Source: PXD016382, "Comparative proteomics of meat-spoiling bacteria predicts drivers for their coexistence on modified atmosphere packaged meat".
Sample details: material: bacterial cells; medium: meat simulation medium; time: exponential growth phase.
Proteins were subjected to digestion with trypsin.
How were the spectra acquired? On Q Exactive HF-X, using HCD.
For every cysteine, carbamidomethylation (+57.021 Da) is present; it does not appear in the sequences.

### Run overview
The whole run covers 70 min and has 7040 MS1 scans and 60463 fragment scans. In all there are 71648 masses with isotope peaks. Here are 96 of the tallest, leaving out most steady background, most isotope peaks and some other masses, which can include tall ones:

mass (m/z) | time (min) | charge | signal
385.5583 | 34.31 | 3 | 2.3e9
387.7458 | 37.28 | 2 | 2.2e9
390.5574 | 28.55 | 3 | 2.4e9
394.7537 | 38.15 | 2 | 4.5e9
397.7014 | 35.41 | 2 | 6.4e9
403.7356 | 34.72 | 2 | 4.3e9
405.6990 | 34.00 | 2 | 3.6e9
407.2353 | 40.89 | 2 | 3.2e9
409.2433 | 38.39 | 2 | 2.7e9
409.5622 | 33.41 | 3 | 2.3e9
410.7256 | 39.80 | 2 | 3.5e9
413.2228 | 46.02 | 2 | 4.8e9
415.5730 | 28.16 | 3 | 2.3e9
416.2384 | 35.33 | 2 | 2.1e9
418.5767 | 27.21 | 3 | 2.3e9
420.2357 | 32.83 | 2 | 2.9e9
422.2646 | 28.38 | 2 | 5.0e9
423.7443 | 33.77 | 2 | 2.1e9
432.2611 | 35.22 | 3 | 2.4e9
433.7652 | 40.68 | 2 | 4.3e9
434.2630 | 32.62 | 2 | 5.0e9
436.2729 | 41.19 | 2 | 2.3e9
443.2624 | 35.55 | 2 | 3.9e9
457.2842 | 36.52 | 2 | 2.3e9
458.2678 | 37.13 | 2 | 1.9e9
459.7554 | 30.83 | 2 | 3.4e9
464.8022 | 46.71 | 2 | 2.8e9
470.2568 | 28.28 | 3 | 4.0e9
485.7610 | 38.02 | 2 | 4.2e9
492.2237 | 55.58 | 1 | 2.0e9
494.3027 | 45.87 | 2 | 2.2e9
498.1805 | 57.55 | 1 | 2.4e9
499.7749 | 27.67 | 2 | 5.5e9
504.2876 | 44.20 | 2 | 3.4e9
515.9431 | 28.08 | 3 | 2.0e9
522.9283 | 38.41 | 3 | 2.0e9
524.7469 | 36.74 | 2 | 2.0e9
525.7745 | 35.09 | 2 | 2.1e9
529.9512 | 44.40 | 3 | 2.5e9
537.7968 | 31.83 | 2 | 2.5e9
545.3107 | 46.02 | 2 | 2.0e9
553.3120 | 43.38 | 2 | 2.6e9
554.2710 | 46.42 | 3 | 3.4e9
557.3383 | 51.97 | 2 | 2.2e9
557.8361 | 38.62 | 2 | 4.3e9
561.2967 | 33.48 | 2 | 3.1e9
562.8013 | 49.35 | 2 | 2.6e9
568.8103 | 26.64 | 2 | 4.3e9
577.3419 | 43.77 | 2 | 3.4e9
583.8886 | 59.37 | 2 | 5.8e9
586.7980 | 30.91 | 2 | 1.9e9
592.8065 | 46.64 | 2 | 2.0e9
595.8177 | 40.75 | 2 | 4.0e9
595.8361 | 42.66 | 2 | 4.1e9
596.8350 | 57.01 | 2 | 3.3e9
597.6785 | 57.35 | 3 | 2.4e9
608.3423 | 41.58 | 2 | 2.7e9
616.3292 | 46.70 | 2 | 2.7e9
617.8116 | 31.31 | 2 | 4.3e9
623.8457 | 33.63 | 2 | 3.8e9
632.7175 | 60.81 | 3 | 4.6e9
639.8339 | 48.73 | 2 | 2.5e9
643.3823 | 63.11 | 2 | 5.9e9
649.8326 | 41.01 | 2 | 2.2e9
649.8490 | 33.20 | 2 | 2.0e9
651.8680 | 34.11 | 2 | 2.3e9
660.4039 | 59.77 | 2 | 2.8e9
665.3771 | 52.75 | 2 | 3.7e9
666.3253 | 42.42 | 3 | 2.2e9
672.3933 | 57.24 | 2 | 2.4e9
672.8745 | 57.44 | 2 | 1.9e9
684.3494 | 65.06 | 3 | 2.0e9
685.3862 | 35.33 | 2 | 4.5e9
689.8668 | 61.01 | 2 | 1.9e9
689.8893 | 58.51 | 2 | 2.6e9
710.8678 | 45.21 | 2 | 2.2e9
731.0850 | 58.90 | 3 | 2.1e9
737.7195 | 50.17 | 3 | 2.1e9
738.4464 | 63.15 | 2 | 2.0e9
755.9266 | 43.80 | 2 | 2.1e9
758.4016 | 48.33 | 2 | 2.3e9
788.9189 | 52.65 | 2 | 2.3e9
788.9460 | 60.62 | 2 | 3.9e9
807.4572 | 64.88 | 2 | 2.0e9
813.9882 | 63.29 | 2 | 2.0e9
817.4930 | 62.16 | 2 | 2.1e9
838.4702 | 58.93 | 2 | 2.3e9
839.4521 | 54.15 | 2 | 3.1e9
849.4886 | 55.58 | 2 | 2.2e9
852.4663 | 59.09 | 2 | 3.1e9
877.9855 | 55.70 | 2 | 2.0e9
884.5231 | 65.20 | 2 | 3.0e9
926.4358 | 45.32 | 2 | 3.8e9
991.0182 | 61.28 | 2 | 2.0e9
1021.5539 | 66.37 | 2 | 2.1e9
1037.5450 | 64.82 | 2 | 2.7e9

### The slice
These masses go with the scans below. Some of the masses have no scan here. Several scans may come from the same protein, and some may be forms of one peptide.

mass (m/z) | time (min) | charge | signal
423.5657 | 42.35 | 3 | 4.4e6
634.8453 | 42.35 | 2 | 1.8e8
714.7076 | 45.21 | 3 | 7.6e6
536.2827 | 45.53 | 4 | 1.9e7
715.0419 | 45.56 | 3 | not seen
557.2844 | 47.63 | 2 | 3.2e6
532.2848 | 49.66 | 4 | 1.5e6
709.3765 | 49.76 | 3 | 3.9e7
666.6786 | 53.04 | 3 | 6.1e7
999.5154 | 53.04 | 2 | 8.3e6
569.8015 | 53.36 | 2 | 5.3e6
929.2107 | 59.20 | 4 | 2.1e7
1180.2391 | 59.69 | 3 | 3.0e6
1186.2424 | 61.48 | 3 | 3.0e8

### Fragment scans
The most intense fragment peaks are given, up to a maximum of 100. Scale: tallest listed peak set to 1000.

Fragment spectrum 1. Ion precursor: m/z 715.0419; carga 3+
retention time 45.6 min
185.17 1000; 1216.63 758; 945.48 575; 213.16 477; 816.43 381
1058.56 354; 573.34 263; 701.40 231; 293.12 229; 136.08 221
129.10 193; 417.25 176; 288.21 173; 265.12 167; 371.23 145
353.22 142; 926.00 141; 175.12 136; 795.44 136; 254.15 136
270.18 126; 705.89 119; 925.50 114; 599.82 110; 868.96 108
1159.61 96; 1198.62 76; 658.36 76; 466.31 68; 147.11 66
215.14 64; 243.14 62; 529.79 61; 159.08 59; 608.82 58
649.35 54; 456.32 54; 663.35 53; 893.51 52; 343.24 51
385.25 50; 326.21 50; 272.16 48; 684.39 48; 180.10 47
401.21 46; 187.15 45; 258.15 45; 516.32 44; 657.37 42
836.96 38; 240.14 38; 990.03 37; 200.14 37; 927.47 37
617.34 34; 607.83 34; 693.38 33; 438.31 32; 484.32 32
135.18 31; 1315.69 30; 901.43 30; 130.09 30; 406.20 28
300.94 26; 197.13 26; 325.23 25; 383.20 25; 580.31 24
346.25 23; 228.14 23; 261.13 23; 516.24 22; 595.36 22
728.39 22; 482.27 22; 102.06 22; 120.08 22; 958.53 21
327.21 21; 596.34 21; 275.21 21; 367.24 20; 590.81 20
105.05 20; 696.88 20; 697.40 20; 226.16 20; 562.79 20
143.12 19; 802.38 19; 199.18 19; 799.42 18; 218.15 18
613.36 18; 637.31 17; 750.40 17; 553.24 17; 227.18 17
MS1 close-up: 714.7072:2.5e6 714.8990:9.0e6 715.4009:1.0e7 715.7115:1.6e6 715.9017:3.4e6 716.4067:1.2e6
Marked peaks: 147.11 y1 | 275.21 y2 | 346.25 y3 | 1058.56 y9 | 607.83 y10 2+ | 657.37 y11 2+ | 795.44 y13 2+ | 868.96 y14 2+ | 925.50 y15 2+ | 617.34 y15 3+ | 990.03 y16 2+ | 293.12 b2 | 406.20 b3 | 553.24 b4 | 129.10 y1-H2O | 130.09 y1-NH3 | 836.96 y14-CH4SO 2+ | 893.51 y15-CH4SO 2+ | 265.12 a2 | 693.38 prec-CH4SO 3+ | 102.06 imm. E | 136.08 imm. Y | 926.00 y15 2+ M+1
Peptide matches:
  YEIM[Oxidation]YIVRPDIEEEAKK picked at isotope +1 | 0.90
Source protein: Small ribosomal subunit protein bS6 (rpsF, A0A1D2L7S2)

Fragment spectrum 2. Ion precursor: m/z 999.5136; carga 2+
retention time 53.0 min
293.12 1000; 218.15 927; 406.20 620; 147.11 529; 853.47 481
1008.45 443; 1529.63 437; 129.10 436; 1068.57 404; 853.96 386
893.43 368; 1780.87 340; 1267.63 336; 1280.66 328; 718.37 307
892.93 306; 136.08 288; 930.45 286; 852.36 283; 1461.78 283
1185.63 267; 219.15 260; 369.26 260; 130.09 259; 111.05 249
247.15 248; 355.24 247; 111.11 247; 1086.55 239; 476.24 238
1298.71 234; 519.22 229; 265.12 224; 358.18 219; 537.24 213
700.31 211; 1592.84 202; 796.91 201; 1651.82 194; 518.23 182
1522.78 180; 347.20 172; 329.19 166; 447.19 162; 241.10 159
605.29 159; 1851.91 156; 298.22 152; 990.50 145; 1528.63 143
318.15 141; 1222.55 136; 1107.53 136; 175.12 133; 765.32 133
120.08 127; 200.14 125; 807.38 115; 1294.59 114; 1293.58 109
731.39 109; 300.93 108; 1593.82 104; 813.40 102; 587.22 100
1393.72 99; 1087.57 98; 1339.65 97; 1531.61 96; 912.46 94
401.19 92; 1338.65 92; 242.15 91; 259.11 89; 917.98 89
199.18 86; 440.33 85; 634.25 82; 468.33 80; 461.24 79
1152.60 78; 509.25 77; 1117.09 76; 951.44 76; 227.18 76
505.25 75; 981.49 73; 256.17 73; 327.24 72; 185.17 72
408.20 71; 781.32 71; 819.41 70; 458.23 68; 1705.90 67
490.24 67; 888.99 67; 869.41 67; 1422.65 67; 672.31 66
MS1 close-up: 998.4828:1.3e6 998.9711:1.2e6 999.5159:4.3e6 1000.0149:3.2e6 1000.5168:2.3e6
Marked peaks: 147.11 y1 | 218.15 y2 | 347.20 y3 | 476.24 y4 | 605.29 y5 | 718.37 y6 | 930.45 y8 | 1086.55 y9 | 1185.63 y10 | 1298.71 y11 | 1461.78 y12 | 731.39 y12 2+ | 1592.84 y13 | 796.91 y13 2+ | 1705.90 y14 | 917.98 y15 2+ | 293.12 b2 | 406.20 b3 | 537.24 b4 | 700.31 b5 | 813.40 b6 | 912.46 b7 | 1068.57 b8 | 1280.66 b10 | 1393.72 b11 | 1522.78 b12 | 1651.82 b13 | 1780.87 b14 | 1851.91 b15 | 129.10 y1-H2O | 130.09 y1-NH3 | 200.14 y2-H2O | 329.19 y3-H2O | 458.23 y4-H2O | 265.12 a2 | 509.25 a4 | 672.31 a5 | 990.50 prec-H2O 2+ | 408.20 internal IMY | 136.08 imm. Y
Peptide matches:
  YEIMYIVRPDIEEEAK | 0.99
Source protein: Small ribosomal subunit protein bS6 (rpsF, A0A1D2L7S2)
Apparently also in the isolation window: FVVDNEADVGVAFDGDGDR (2+), giving 175.12 y1 | 247.15 b2 | 461.24 b4 | 519.22 y5 | 634.25 y6 | 781.32 y7 | 852.36 y8 | 1008.45 y10 | 1107.53 y11 | 1222.55 y12 | 1293.58 y13

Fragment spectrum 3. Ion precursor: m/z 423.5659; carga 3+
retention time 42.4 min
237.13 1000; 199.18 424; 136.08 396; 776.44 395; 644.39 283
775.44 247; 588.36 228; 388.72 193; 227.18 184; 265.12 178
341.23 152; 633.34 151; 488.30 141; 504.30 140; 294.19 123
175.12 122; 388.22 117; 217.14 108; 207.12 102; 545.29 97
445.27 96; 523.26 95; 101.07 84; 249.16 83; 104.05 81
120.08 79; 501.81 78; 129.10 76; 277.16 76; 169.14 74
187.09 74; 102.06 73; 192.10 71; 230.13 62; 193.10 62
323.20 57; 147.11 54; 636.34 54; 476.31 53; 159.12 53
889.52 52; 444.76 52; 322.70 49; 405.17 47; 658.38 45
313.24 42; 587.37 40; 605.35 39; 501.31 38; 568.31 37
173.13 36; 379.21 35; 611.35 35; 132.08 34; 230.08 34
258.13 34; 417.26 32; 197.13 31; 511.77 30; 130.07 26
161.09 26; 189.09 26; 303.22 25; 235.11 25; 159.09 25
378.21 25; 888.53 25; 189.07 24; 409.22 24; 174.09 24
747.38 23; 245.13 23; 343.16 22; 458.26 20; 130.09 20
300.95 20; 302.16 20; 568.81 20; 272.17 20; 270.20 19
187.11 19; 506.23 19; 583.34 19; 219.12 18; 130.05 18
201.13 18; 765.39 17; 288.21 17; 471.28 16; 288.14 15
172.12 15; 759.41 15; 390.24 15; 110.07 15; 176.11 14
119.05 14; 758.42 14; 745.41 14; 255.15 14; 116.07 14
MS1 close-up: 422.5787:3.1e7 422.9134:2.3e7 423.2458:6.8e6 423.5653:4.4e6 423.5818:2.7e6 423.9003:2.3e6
Marked peaks: 147.11 y1 | 294.19 y2 | 409.22 y3 | 523.26 y4 | 636.34 y5 | 765.39 y6 | 270.20 b2 | 341.23 b3 | 504.30 b4 | 633.34 b5 | 129.10 y1-H2O | 130.09 y1-NH3 | 277.16 y2-NH3 | 506.23 y4-NH3 | 747.38 y6-H2O | 313.24 a3 | 476.31 a4 | 605.35 a5 | 102.06 imm. E | 120.08 imm. F | 136.08 imm. Y
Peptide matches:
  RLAYEINDFK | 0.99
Source protein: Small ribosomal subunit protein bS6 (rpsF, A0A1D2L7S2)
Apparently also in the isolation window: TYLIMGVANKR (3+), giving 175.12 y1 | 265.12 b2 | 303.22 y2 | 378.21 b3 | 417.26 y3 | 488.30 y4 | 587.37 y5 | 644.39 y6 | 775.44 y7 | 888.53 y8

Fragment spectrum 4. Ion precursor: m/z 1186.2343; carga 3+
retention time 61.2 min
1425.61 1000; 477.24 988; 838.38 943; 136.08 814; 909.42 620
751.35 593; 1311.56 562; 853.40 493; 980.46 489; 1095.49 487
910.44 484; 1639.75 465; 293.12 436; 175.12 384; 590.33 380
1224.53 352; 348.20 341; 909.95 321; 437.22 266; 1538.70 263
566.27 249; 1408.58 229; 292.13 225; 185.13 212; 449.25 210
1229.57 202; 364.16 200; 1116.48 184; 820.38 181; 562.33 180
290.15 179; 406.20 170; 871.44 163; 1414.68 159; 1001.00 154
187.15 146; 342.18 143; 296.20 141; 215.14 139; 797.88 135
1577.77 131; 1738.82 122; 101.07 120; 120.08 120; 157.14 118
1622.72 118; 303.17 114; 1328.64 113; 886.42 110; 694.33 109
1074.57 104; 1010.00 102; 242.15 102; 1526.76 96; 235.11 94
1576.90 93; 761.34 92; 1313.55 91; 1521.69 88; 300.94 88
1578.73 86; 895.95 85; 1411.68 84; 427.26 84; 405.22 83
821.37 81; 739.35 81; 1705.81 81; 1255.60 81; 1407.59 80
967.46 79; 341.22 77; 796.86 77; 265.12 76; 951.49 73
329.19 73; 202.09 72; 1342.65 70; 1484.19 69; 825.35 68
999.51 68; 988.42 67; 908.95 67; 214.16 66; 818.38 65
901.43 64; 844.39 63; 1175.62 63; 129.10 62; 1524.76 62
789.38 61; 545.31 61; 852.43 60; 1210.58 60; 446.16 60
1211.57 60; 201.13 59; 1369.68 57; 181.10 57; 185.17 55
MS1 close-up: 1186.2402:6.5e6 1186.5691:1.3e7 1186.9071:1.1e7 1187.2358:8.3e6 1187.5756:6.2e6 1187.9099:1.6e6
Marked peaks: 175.12 y1 | 290.15 y2 | 437.22 y3 | 566.27 y4 | 694.33 y5 | 751.35 y6 | 838.38 y7 | 909.42 y8 | 980.46 y9 | 1095.49 y10 | 1224.53 y11 | 1311.56 y12 | 1425.61 y13 | 1538.70 y14 | 1639.75 y15 | 1738.82 y16 | 1484.19 y26 2+ | 185.13 b2 | 348.20 b3 | 477.24 b4 | 590.33 b5 | 820.38 b7 | 967.46 b8 | 1210.58 b10 | 1414.68 b12 | 789.38 b13 2+ | 1705.81 b14 | 853.40 b14 2+ | 909.95 b15 2+ | 1010.00 b17 2+ | 1407.59 y13-H2O | 1408.58 y13-NH3 | 761.34 y14-NH3 2+ | 1622.72 y15-NH3 | 844.39 b14-H2O 2+ | 901.43 b15-NH3 2+ | 1001.00 b17-H2O 2+ | 157.14 a2 | 449.25 a4 | 562.33 a5 | 187.15 internal TI-CO | 201.13 internal VT | 202.09 internal NS | 214.16 internal QL-CO | 215.14 internal TI | 235.11 internal AY | 242.15 internal QL | 265.12 internal YE-CO | 292.13 internal YQ | 293.12 internal YE | 329.19 internal TIN | 341.22 internal QLV | 364.16 internal AYE | 405.22 internal YQL | 406.20 internal YEI | 446.16 internal NSED | 101.07 imm. Q | 120.08 imm. F | 136.08 imm. Y
Peptide matches:
  LAYEIN[Deamidated]DFKDGFYQLVTINSEDAASGQEFDR | 0.95
Source protein: Small ribosomal subunit protein bS6 (rpsF, A0A1D2L7S2)

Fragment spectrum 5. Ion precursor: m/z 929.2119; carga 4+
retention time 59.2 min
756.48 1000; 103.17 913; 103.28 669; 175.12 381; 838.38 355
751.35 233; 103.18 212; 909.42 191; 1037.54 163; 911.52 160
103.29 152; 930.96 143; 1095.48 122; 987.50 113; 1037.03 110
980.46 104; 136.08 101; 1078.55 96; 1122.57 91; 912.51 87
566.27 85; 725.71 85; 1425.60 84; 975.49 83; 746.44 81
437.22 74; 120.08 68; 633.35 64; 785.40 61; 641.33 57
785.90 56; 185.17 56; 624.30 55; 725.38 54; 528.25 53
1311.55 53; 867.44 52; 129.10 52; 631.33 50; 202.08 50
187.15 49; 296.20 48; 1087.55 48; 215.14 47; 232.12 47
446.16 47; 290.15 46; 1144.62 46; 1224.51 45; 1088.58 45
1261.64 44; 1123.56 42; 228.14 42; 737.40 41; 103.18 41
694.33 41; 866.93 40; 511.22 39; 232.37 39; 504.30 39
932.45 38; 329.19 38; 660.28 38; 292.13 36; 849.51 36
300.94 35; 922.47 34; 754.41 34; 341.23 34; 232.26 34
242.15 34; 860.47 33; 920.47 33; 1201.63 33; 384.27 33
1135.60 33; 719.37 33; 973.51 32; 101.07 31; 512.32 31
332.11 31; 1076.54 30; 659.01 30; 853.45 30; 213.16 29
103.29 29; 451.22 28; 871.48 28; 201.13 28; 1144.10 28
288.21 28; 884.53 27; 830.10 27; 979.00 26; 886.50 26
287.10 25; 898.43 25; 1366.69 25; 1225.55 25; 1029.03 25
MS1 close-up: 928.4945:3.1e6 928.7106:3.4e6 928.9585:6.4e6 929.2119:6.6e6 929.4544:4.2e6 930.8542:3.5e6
Marked peaks: 175.12 y1 | 290.15 y2 | 437.22 y3 | 566.27 y4 | 694.33 y5 | 751.35 y6 | 838.38 y7 | 909.42 y8 | 980.46 y9 | 1095.48 y10 | 1224.51 y11 | 1311.55 y12 | 1425.60 y13 | 341.23 b3 | 504.30 b4 | 633.35 b5 | 746.44 b6 | 860.47 b7 | 975.49 b8 | 1122.57 b9 | 785.40 b13 2+ | 866.93 b14 2+ | 930.96 b15 2+ | 987.50 b16 2+ | 1037.03 b17 2+ | 1087.55 b18 2+ | 725.38 b18 3+ | 1144.10 b19 2+ | 830.10 b21 3+ | 1366.69 b23 2+ | 979.00 b16-NH3 2+ | 1078.55 b18-H2O 2+ | 1135.60 b19-NH3 2+ | 332.11 internal SED | 446.16 internal NSED | 101.07 imm. Q | 120.08 imm. F | 136.08 imm. Y | 725.71 b18 3+ M+1 | 1037.54 b17 2+ M+1 | 1144.62 b19 2+ M+1
Peptide matches:
  RLAYEINDFKDGFYQLVTINSEDAASGQEFDR picked at isotope +2 | 0.99
Source protein: Small ribosomal subunit protein bS6 (rpsF, A0A1D2L7S2)

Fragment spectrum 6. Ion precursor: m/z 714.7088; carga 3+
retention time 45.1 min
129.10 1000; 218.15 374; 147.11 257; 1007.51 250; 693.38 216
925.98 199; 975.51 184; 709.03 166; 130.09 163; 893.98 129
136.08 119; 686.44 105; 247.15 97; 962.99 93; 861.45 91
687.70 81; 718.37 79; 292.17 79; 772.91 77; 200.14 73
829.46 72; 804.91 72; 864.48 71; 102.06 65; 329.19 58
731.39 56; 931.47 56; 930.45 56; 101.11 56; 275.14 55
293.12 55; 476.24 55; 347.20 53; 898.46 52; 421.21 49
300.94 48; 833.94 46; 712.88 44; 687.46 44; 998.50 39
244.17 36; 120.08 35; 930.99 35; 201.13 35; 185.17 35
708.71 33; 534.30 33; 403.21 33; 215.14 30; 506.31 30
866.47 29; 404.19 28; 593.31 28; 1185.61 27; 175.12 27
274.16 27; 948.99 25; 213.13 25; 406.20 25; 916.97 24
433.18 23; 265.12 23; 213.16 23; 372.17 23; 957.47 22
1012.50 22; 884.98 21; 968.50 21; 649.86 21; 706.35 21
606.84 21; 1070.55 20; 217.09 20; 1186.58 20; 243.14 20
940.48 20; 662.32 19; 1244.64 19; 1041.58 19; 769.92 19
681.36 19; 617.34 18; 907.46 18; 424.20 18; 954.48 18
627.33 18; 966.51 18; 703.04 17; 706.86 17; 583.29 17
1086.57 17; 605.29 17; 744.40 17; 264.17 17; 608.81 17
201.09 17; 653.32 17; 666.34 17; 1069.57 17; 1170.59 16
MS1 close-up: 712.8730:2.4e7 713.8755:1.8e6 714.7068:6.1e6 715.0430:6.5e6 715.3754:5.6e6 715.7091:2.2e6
Relative to scan 2, this peptide measures about 144.09 Da heavier. Recurring here: scan 2's y2, y3, y4, y5, y6, y8, y9 and y12 2+.
Marked peaks: 147.11 y1 | 218.15 y2 | 347.20 y3 | 476.24 y4 | 605.29 y5 | 718.37 y6 | 930.45 y8 | 1086.57 y9 | 593.31 y10 2+ | 649.86 y11 2+ | 731.39 y12 2+ | 804.91 y13 2+ | 861.45 y14 2+ | 925.98 y15 2+ | 1007.51 y16 2+ | 292.17 b2 | 421.21 b3 | 534.30 b4 | 606.84 b9 2+ | 712.88 b11 2+ | 833.94 b13 2+ | 898.46 b14 2+ | 962.99 b15 2+ | 998.50 b16 2+ | 129.10 y1-H2O | 130.09 y1-NH3 | 200.14 y2-H2O | 201.13 y2-NH3 | 329.19 y3-H2O | 772.91 y13-CH4SO 2+ | 829.46 y14-CH4SO 2+ | 893.98 y15-CH4SO 2+ | 916.97 y15-H2O 2+ | 975.51 y16-CH4SO 2+ | 274.16 b2-H2O | 275.14 b2-NH3 | 403.21 b3-H2O | 404.19 b3-NH3 | 617.34 b5-CH4SO | 954.48 b15-NH3 2+ | 101.11 a1 | 264.17 a2 | 506.31 a4 | 693.38 prec-CH4SO 3+ | 708.71 prec-H2O 3+ | 709.03 prec-NH3 3+ | 185.17 internal IV-CO | 201.09 internal EA | 213.16 internal IV | 215.14 internal EI-CO | 243.14 internal EI | 265.12 internal YE-CO | 293.12 internal YE | 406.20 internal YEI | 424.20 internal IM[Oxidation]Y | 102.06 imm. E | 136.08 imm. Y
Peptide matches:
  KYEIM[Oxidation]YIVRPDIEEEAK | 0.99
Source protein: Small ribosomal subunit protein bS6 (rpsF, A0A1D2L7S2)

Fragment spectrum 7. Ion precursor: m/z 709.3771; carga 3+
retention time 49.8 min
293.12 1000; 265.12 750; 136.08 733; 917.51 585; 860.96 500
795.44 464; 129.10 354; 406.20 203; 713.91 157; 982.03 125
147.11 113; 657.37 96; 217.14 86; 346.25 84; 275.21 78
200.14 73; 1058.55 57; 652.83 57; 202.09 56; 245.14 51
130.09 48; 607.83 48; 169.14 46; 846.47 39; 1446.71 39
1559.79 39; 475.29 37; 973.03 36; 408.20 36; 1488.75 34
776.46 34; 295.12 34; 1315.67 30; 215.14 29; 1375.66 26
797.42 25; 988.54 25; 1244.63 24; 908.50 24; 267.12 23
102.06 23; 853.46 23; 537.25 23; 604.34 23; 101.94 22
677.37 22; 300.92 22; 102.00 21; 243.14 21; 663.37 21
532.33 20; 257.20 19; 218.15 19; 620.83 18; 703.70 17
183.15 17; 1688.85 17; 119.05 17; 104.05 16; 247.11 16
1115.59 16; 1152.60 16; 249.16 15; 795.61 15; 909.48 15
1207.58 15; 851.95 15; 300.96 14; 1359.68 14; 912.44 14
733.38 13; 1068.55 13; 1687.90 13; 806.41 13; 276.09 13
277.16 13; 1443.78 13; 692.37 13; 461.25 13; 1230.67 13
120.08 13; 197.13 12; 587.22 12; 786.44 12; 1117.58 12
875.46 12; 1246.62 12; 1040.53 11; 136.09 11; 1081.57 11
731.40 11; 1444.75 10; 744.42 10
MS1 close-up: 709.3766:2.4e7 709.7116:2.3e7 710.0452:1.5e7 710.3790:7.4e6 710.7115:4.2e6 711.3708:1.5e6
Relative to scan 2, the neutral mass is about 128.10 Da heavier. Shared peaks include scan 2's b2, b3, b4 and y1. Moved by the same mass: scan 2's y2 to 346.25 (y3 here), y3 to 475.29 (y4 here), y4 to 604.34 (y5 here), y5 to 733.38 (y6 here), y6 to 846.47 (y7 here).
Marked peaks: 147.11 y1 | 275.21 y2 | 346.25 y3 | 475.29 y4 | 604.34 y5 | 733.38 y6 | 846.47 y7 | 1058.55 y9 | 607.83 y10 2+ | 657.37 y11 2+ | 713.91 y12 2+ | 795.44 y13 2+ | 860.96 y14 2+ | 917.51 y15 2+ | 982.03 y16 2+ | 293.12 b2 | 406.20 b3 | 537.25 b4 | 129.10 y1-H2O | 130.09 y1-NH3 | 257.20 y2-H2O | 786.44 y13-H2O 2+ | 851.95 y14-H2O 2+ | 908.50 y15-H2O 2+ | 973.03 y16-H2O 2+ | 265.12 a2 | 703.70 prec-NH3 3+ | 200.14 internal AK | 215.14 internal EI-CO | 217.14 internal IM-CO | 243.14 internal EI | 245.14 internal IM | 249.16 internal YI-CO | 267.12 internal MY-CO | 277.16 internal YI | 295.12 internal MY | 408.20 internal IMY | 532.33 internal YIVR | 102.06 imm. E | 104.05 imm. M | 136.08 imm. Y
Peptide matches:
  YEIMYIVRPDIEEEAKK | 0.99
Source protein: Small ribosomal subunit protein bS6 (rpsF, A0A1D2L7S2)

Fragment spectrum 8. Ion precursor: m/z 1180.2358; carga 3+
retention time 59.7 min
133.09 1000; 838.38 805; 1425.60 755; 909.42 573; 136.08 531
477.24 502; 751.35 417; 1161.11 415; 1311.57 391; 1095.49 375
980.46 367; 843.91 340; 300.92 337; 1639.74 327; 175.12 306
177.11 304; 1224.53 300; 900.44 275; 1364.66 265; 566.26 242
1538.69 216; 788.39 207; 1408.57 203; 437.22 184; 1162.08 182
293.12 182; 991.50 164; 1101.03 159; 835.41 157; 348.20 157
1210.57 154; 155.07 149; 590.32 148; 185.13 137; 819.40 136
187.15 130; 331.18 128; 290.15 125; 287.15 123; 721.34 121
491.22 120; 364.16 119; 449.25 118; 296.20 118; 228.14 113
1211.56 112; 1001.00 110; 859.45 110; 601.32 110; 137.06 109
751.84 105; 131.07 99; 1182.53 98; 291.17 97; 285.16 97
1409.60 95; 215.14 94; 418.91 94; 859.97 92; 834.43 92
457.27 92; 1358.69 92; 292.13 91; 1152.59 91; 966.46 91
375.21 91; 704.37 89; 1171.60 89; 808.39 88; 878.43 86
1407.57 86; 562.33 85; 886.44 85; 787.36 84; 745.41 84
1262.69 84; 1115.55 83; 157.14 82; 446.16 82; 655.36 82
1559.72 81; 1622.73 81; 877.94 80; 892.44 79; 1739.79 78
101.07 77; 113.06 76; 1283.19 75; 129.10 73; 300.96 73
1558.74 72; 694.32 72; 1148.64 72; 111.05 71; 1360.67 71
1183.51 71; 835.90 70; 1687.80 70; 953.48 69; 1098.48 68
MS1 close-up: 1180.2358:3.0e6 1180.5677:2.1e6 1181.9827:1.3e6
Marked peaks: 175.12 y1 | 290.15 y2 | 437.22 y3 | 566.26 y4 | 694.32 y5 | 751.35 y6 | 838.38 y7 | 909.42 y8 | 980.46 y9 | 1095.49 y10 | 1224.53 y11 | 1311.57 y12 | 1425.60 y13 | 1538.69 y14 | 1639.74 y15 | 1360.67 y24 2+ | 185.13 b2 | 348.20 b3 | 477.24 b4 | 590.32 b5 | 704.37 b6 | 819.40 b7 | 966.46 b8 | 1687.80 b14 | 1001.00 b17 2+ | 137.06 y2-NH3 2+ | 1407.57 y13-H2O | 1408.57 y13-NH3 | 1622.73 y15-NH3 | 1558.74 b13-H2O | 1559.72 b13-NH3 | 835.41 b14-H2O 2+ | 835.90 b14-NH3 2+ | 892.44 b15-NH3 2+ | 157.14 a2 | 449.25 a4 | 562.33 a5 | 187.15 internal TI-CO | 215.14 internal TI | 228.14 internal IN | 293.12 internal YE | 364.16 internal AYE | 446.16 internal NSED | 101.07 imm. Q | 136.08 imm. Y
Peptide matches:
  LAYEINDFKDGFYQ[Ammonia-loss]LVTINSEDAASGQEFDR | 0.35
Source protein: Small ribosomal subunit protein bS6 (rpsF, A0A1D2L7S2), if the peptide is right

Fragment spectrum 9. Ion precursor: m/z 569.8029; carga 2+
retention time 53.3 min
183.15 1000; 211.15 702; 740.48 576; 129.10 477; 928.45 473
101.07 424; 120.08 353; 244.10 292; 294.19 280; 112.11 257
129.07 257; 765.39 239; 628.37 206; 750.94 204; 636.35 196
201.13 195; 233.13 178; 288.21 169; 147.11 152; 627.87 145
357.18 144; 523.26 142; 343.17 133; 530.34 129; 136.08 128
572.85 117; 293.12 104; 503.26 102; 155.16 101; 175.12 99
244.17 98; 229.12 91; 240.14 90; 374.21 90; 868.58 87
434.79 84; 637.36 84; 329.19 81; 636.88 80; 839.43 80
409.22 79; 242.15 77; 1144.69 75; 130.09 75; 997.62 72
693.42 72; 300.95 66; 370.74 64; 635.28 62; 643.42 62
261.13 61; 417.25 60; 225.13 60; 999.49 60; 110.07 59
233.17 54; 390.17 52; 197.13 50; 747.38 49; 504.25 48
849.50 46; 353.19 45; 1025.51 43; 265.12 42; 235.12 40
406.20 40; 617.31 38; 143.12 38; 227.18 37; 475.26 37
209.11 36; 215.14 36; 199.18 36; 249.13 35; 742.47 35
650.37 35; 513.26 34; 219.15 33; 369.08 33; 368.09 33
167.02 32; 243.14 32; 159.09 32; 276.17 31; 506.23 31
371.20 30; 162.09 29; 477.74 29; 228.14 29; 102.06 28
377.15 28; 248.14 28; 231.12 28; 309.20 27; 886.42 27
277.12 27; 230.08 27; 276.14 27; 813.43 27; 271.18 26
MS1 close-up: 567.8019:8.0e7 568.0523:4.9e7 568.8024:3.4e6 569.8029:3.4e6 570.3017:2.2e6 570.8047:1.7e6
Compared with scan 3, the neutral mass is about 130.08 Da lighter. The peaks in common include that scan's y1, y2, y3, y4, y5 and y6. Shifted by that mass: that scan's b3 to 211.15 (b2 here), b4 to 374.21 (b3 here), b5 to 503.26 (b4 here).
Marked peaks: 147.11 y1 | 294.19 y2 | 409.22 y3 | 523.26 y4 | 636.35 y5 | 765.39 y6 | 928.45 y7 | 999.49 y8 | 211.15 b2 | 374.21 b3 | 503.26 b4 | 129.10 y1-H2O | 130.09 y1-NH3 | 276.17 y2-H2O | 506.23 y4-NH3 | 747.38 y6-H2O | 112.11 a1 | 183.15 a2 | 475.26 a4 | 343.17 internal IND | 357.18 internal EIN | 377.15 internal NDF | 406.20 internal YEI | 102.06 imm. E | 120.08 imm. F | 136.08 imm. Y
Peptide matches:
  [Delta:H(2)C(2)]-LAYEINDFK | 0.80
Source protein: Small ribosomal subunit protein bS6 (rpsF, A0A1D2L7S2), if the peptide is right

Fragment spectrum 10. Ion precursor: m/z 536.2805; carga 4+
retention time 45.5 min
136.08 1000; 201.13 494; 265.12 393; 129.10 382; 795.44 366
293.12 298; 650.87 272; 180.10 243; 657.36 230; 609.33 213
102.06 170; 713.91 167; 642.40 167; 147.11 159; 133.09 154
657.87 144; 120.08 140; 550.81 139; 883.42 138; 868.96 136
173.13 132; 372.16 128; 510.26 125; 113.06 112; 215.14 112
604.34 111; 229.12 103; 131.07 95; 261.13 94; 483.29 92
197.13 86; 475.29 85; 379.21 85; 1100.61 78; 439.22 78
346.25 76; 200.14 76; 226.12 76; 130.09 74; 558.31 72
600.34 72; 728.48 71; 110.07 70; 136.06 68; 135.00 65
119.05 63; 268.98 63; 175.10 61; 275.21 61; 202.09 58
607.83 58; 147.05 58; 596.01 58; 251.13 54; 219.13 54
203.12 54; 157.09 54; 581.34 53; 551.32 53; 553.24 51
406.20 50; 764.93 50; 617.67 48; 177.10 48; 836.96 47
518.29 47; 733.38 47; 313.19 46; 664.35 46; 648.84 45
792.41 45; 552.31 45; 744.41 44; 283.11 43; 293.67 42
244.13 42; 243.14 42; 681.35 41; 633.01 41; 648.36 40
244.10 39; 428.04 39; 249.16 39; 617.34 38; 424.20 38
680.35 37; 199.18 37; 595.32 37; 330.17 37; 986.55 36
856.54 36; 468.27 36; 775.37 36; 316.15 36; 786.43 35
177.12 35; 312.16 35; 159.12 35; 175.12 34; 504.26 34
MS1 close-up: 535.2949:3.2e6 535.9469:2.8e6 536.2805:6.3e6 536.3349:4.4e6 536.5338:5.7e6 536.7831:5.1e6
Compared with scan 7, the neutral mass is about 15.98 Da heavier. Shared peaks include that scan's y2, y3, y4, y5, y6, y10 2+, y12 2+ and y13 2+. Moved by the same mass, divided by the ion's charge: scan 7's b4 to 553.24, y14 2+ to 868.96.
Marked peaks: 147.11 y1 | 275.21 y2 | 346.25 y3 | 475.29 y4 | 604.34 y5 | 733.38 y6 | 607.83 y10 2+ | 713.91 y12 2+ | 795.44 y13 2+ | 868.96 y14 2+ | 617.34 y15 3+ | 293.12 b2 | 406.20 b3 | 553.24 b4 | 129.10 y1-H2O | 130.09 y1-NH3 | 293.67 y5-H2O 2+ | 648.36 y11-H2O 2+ | 786.43 y13-H2O 2+ | 836.96 y14-CH4SO 2+ | 265.12 a2 | 424.20 internal IM[Oxidation]Y | 468.27 internal VRPD | 102.06 imm. E | 136.08 imm. Y | 617.67 y15 3+ M+1
Peptide matches:
  YEIM[Oxidation]YIVRPDIEEEAKK | 0.90
Source protein: Small ribosomal subunit protein bS6 (rpsF, A0A1D2L7S2)

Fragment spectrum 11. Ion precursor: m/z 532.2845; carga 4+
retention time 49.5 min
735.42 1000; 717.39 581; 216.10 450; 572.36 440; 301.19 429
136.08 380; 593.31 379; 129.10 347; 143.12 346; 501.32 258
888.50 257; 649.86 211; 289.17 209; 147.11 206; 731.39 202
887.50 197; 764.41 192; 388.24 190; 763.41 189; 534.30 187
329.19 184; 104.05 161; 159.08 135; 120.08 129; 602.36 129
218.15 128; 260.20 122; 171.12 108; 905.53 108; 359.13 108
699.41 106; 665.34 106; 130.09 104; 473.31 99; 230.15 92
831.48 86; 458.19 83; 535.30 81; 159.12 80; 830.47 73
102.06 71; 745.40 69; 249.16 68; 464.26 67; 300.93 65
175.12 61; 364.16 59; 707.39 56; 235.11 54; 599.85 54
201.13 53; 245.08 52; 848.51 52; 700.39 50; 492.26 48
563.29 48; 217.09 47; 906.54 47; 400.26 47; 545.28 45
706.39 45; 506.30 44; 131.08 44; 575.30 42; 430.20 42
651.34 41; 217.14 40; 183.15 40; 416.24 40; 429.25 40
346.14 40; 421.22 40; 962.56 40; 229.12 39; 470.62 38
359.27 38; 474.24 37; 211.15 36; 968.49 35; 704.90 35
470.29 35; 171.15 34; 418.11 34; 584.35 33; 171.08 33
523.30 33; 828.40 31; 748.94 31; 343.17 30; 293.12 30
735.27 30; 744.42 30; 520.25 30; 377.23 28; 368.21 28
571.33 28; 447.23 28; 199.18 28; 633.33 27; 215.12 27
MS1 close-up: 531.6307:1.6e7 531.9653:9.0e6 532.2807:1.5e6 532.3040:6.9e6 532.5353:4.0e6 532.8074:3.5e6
Relative to scan 6, the neutral mass is about 16.00 Da lighter. The peaks in common include scan 6's b3, b4, y1, y2, y11 2+ and y12 2+.
Marked peaks: 147.11 y1 | 218.15 y2 | 649.86 y11 2+ | 731.39 y12 2+ | 421.22 b3 | 534.30 b4 | 665.34 b5 | 828.40 b6 | 129.10 y1-H2O | 130.09 y1-NH3 | 201.13 y2-NH3 | 329.19 y3-H2O | 506.30 a4 | 102.06 imm. E | 104.05 imm. M | 136.08 imm. Y
Peptide matches:
  KYEIMYIVRPDIEEEAK | 0.90
Source protein: Small ribosomal subunit protein bS6 (rpsF, A0A1D2L7S2)
Apparently also in the isolation window: TKFSELGLDENVLK (3+), giving 230.15 b2 | 260.20 y2 | 359.27 y3 | 464.26 b4 | 473.31 y4 | 602.36 y5 | 706.39 b6 | 717.39 y6 | 763.41 b7 | 830.47 y7 | 887.50 y8

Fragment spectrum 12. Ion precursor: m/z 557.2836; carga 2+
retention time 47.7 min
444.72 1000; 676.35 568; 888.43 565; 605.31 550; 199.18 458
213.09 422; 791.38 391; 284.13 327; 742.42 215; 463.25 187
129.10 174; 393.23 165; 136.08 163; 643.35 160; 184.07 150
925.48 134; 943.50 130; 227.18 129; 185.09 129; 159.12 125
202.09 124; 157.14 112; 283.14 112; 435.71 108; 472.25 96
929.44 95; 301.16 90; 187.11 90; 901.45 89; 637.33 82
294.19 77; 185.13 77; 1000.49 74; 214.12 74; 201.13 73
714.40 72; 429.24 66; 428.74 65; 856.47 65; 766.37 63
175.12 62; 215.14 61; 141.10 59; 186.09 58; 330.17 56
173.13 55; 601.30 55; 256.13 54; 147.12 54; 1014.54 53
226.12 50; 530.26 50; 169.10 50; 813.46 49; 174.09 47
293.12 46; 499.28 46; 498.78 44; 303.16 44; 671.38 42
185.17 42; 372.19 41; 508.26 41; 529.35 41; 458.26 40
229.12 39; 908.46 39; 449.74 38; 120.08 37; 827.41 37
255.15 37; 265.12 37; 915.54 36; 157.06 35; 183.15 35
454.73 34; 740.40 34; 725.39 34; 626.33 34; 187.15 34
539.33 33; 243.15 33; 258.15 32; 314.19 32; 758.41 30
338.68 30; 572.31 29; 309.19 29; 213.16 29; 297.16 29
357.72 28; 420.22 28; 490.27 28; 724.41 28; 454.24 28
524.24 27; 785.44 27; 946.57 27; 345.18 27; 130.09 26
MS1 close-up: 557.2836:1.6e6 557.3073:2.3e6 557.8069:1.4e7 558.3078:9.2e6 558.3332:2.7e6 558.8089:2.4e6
Marked peaks: 147.12 y1 | 294.19 y2 | 524.24 y4 | 637.33 y5 | 766.37 y6 | 929.44 y7 | 185.13 b2 | 129.10 y1-H2O | 130.09 y1-NH3 | 572.31 b5-H2O | 157.14 a2 | 120.08 imm. F | 136.08 imm. Y
Peptide matches:
  LAYEIN[Deamidated]DFK | 0.80
Source protein: Small ribosomal subunit protein bS6 (rpsF, A0A1D2L7S2), if the peptide is right

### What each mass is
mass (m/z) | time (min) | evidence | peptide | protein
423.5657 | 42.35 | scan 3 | RLAYEINDFK | rpsF
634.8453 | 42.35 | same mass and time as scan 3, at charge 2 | RLAYEINDFK | rpsF
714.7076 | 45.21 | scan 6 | KYEIM[Oxidation]YIVRPDIEEEAK | rpsF
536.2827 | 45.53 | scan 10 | YEIM[Oxidation]YIVRPDIEEEAKK | rpsF
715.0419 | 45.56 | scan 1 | YEIM[Oxidation]YIVRPDIEEEAKK picked at isotope +1 | rpsF
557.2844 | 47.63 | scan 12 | LAYEIN[Deamidated]DFK (uncertain) | rpsF, if the peptide is right
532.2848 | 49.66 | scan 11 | KYEIMYIVRPDIEEEAK | rpsF
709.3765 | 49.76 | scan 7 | YEIMYIVRPDIEEEAKK | rpsF
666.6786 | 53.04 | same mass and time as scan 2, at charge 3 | YEIMYIVRPDIEEEAK | rpsF
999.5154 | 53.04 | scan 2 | YEIMYIVRPDIEEEAK | rpsF
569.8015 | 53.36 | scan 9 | [Delta:H(2)C(2)]-LAYEINDFK (uncertain) | rpsF, if the peptide is right
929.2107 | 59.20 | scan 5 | RLAYEINDFKDGFYQLVTINSEDAASGQEFDR picked at isotope +2 | rpsF
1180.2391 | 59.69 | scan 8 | LAYEINDFKDGFYQ[Ammonia-loss]LVTINSEDAASGQEFDR (only a guess) | rpsF, if the peptide is right
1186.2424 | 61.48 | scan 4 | LAYEIN[Deamidated]DFKDGFYQLVTINSEDAASGQEFDR | rpsF

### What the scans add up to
- Scans 1, 2, 3, 4, 5, 6, 7, 10 and 11: 6 peptides of Small ribosomal subunit protein bS6 (rpsF, A0A1D2L7S2). These scans cover residues 3-20 and 46-77 of its 96 residues. Scans 8, 9 and 12 may belong here too.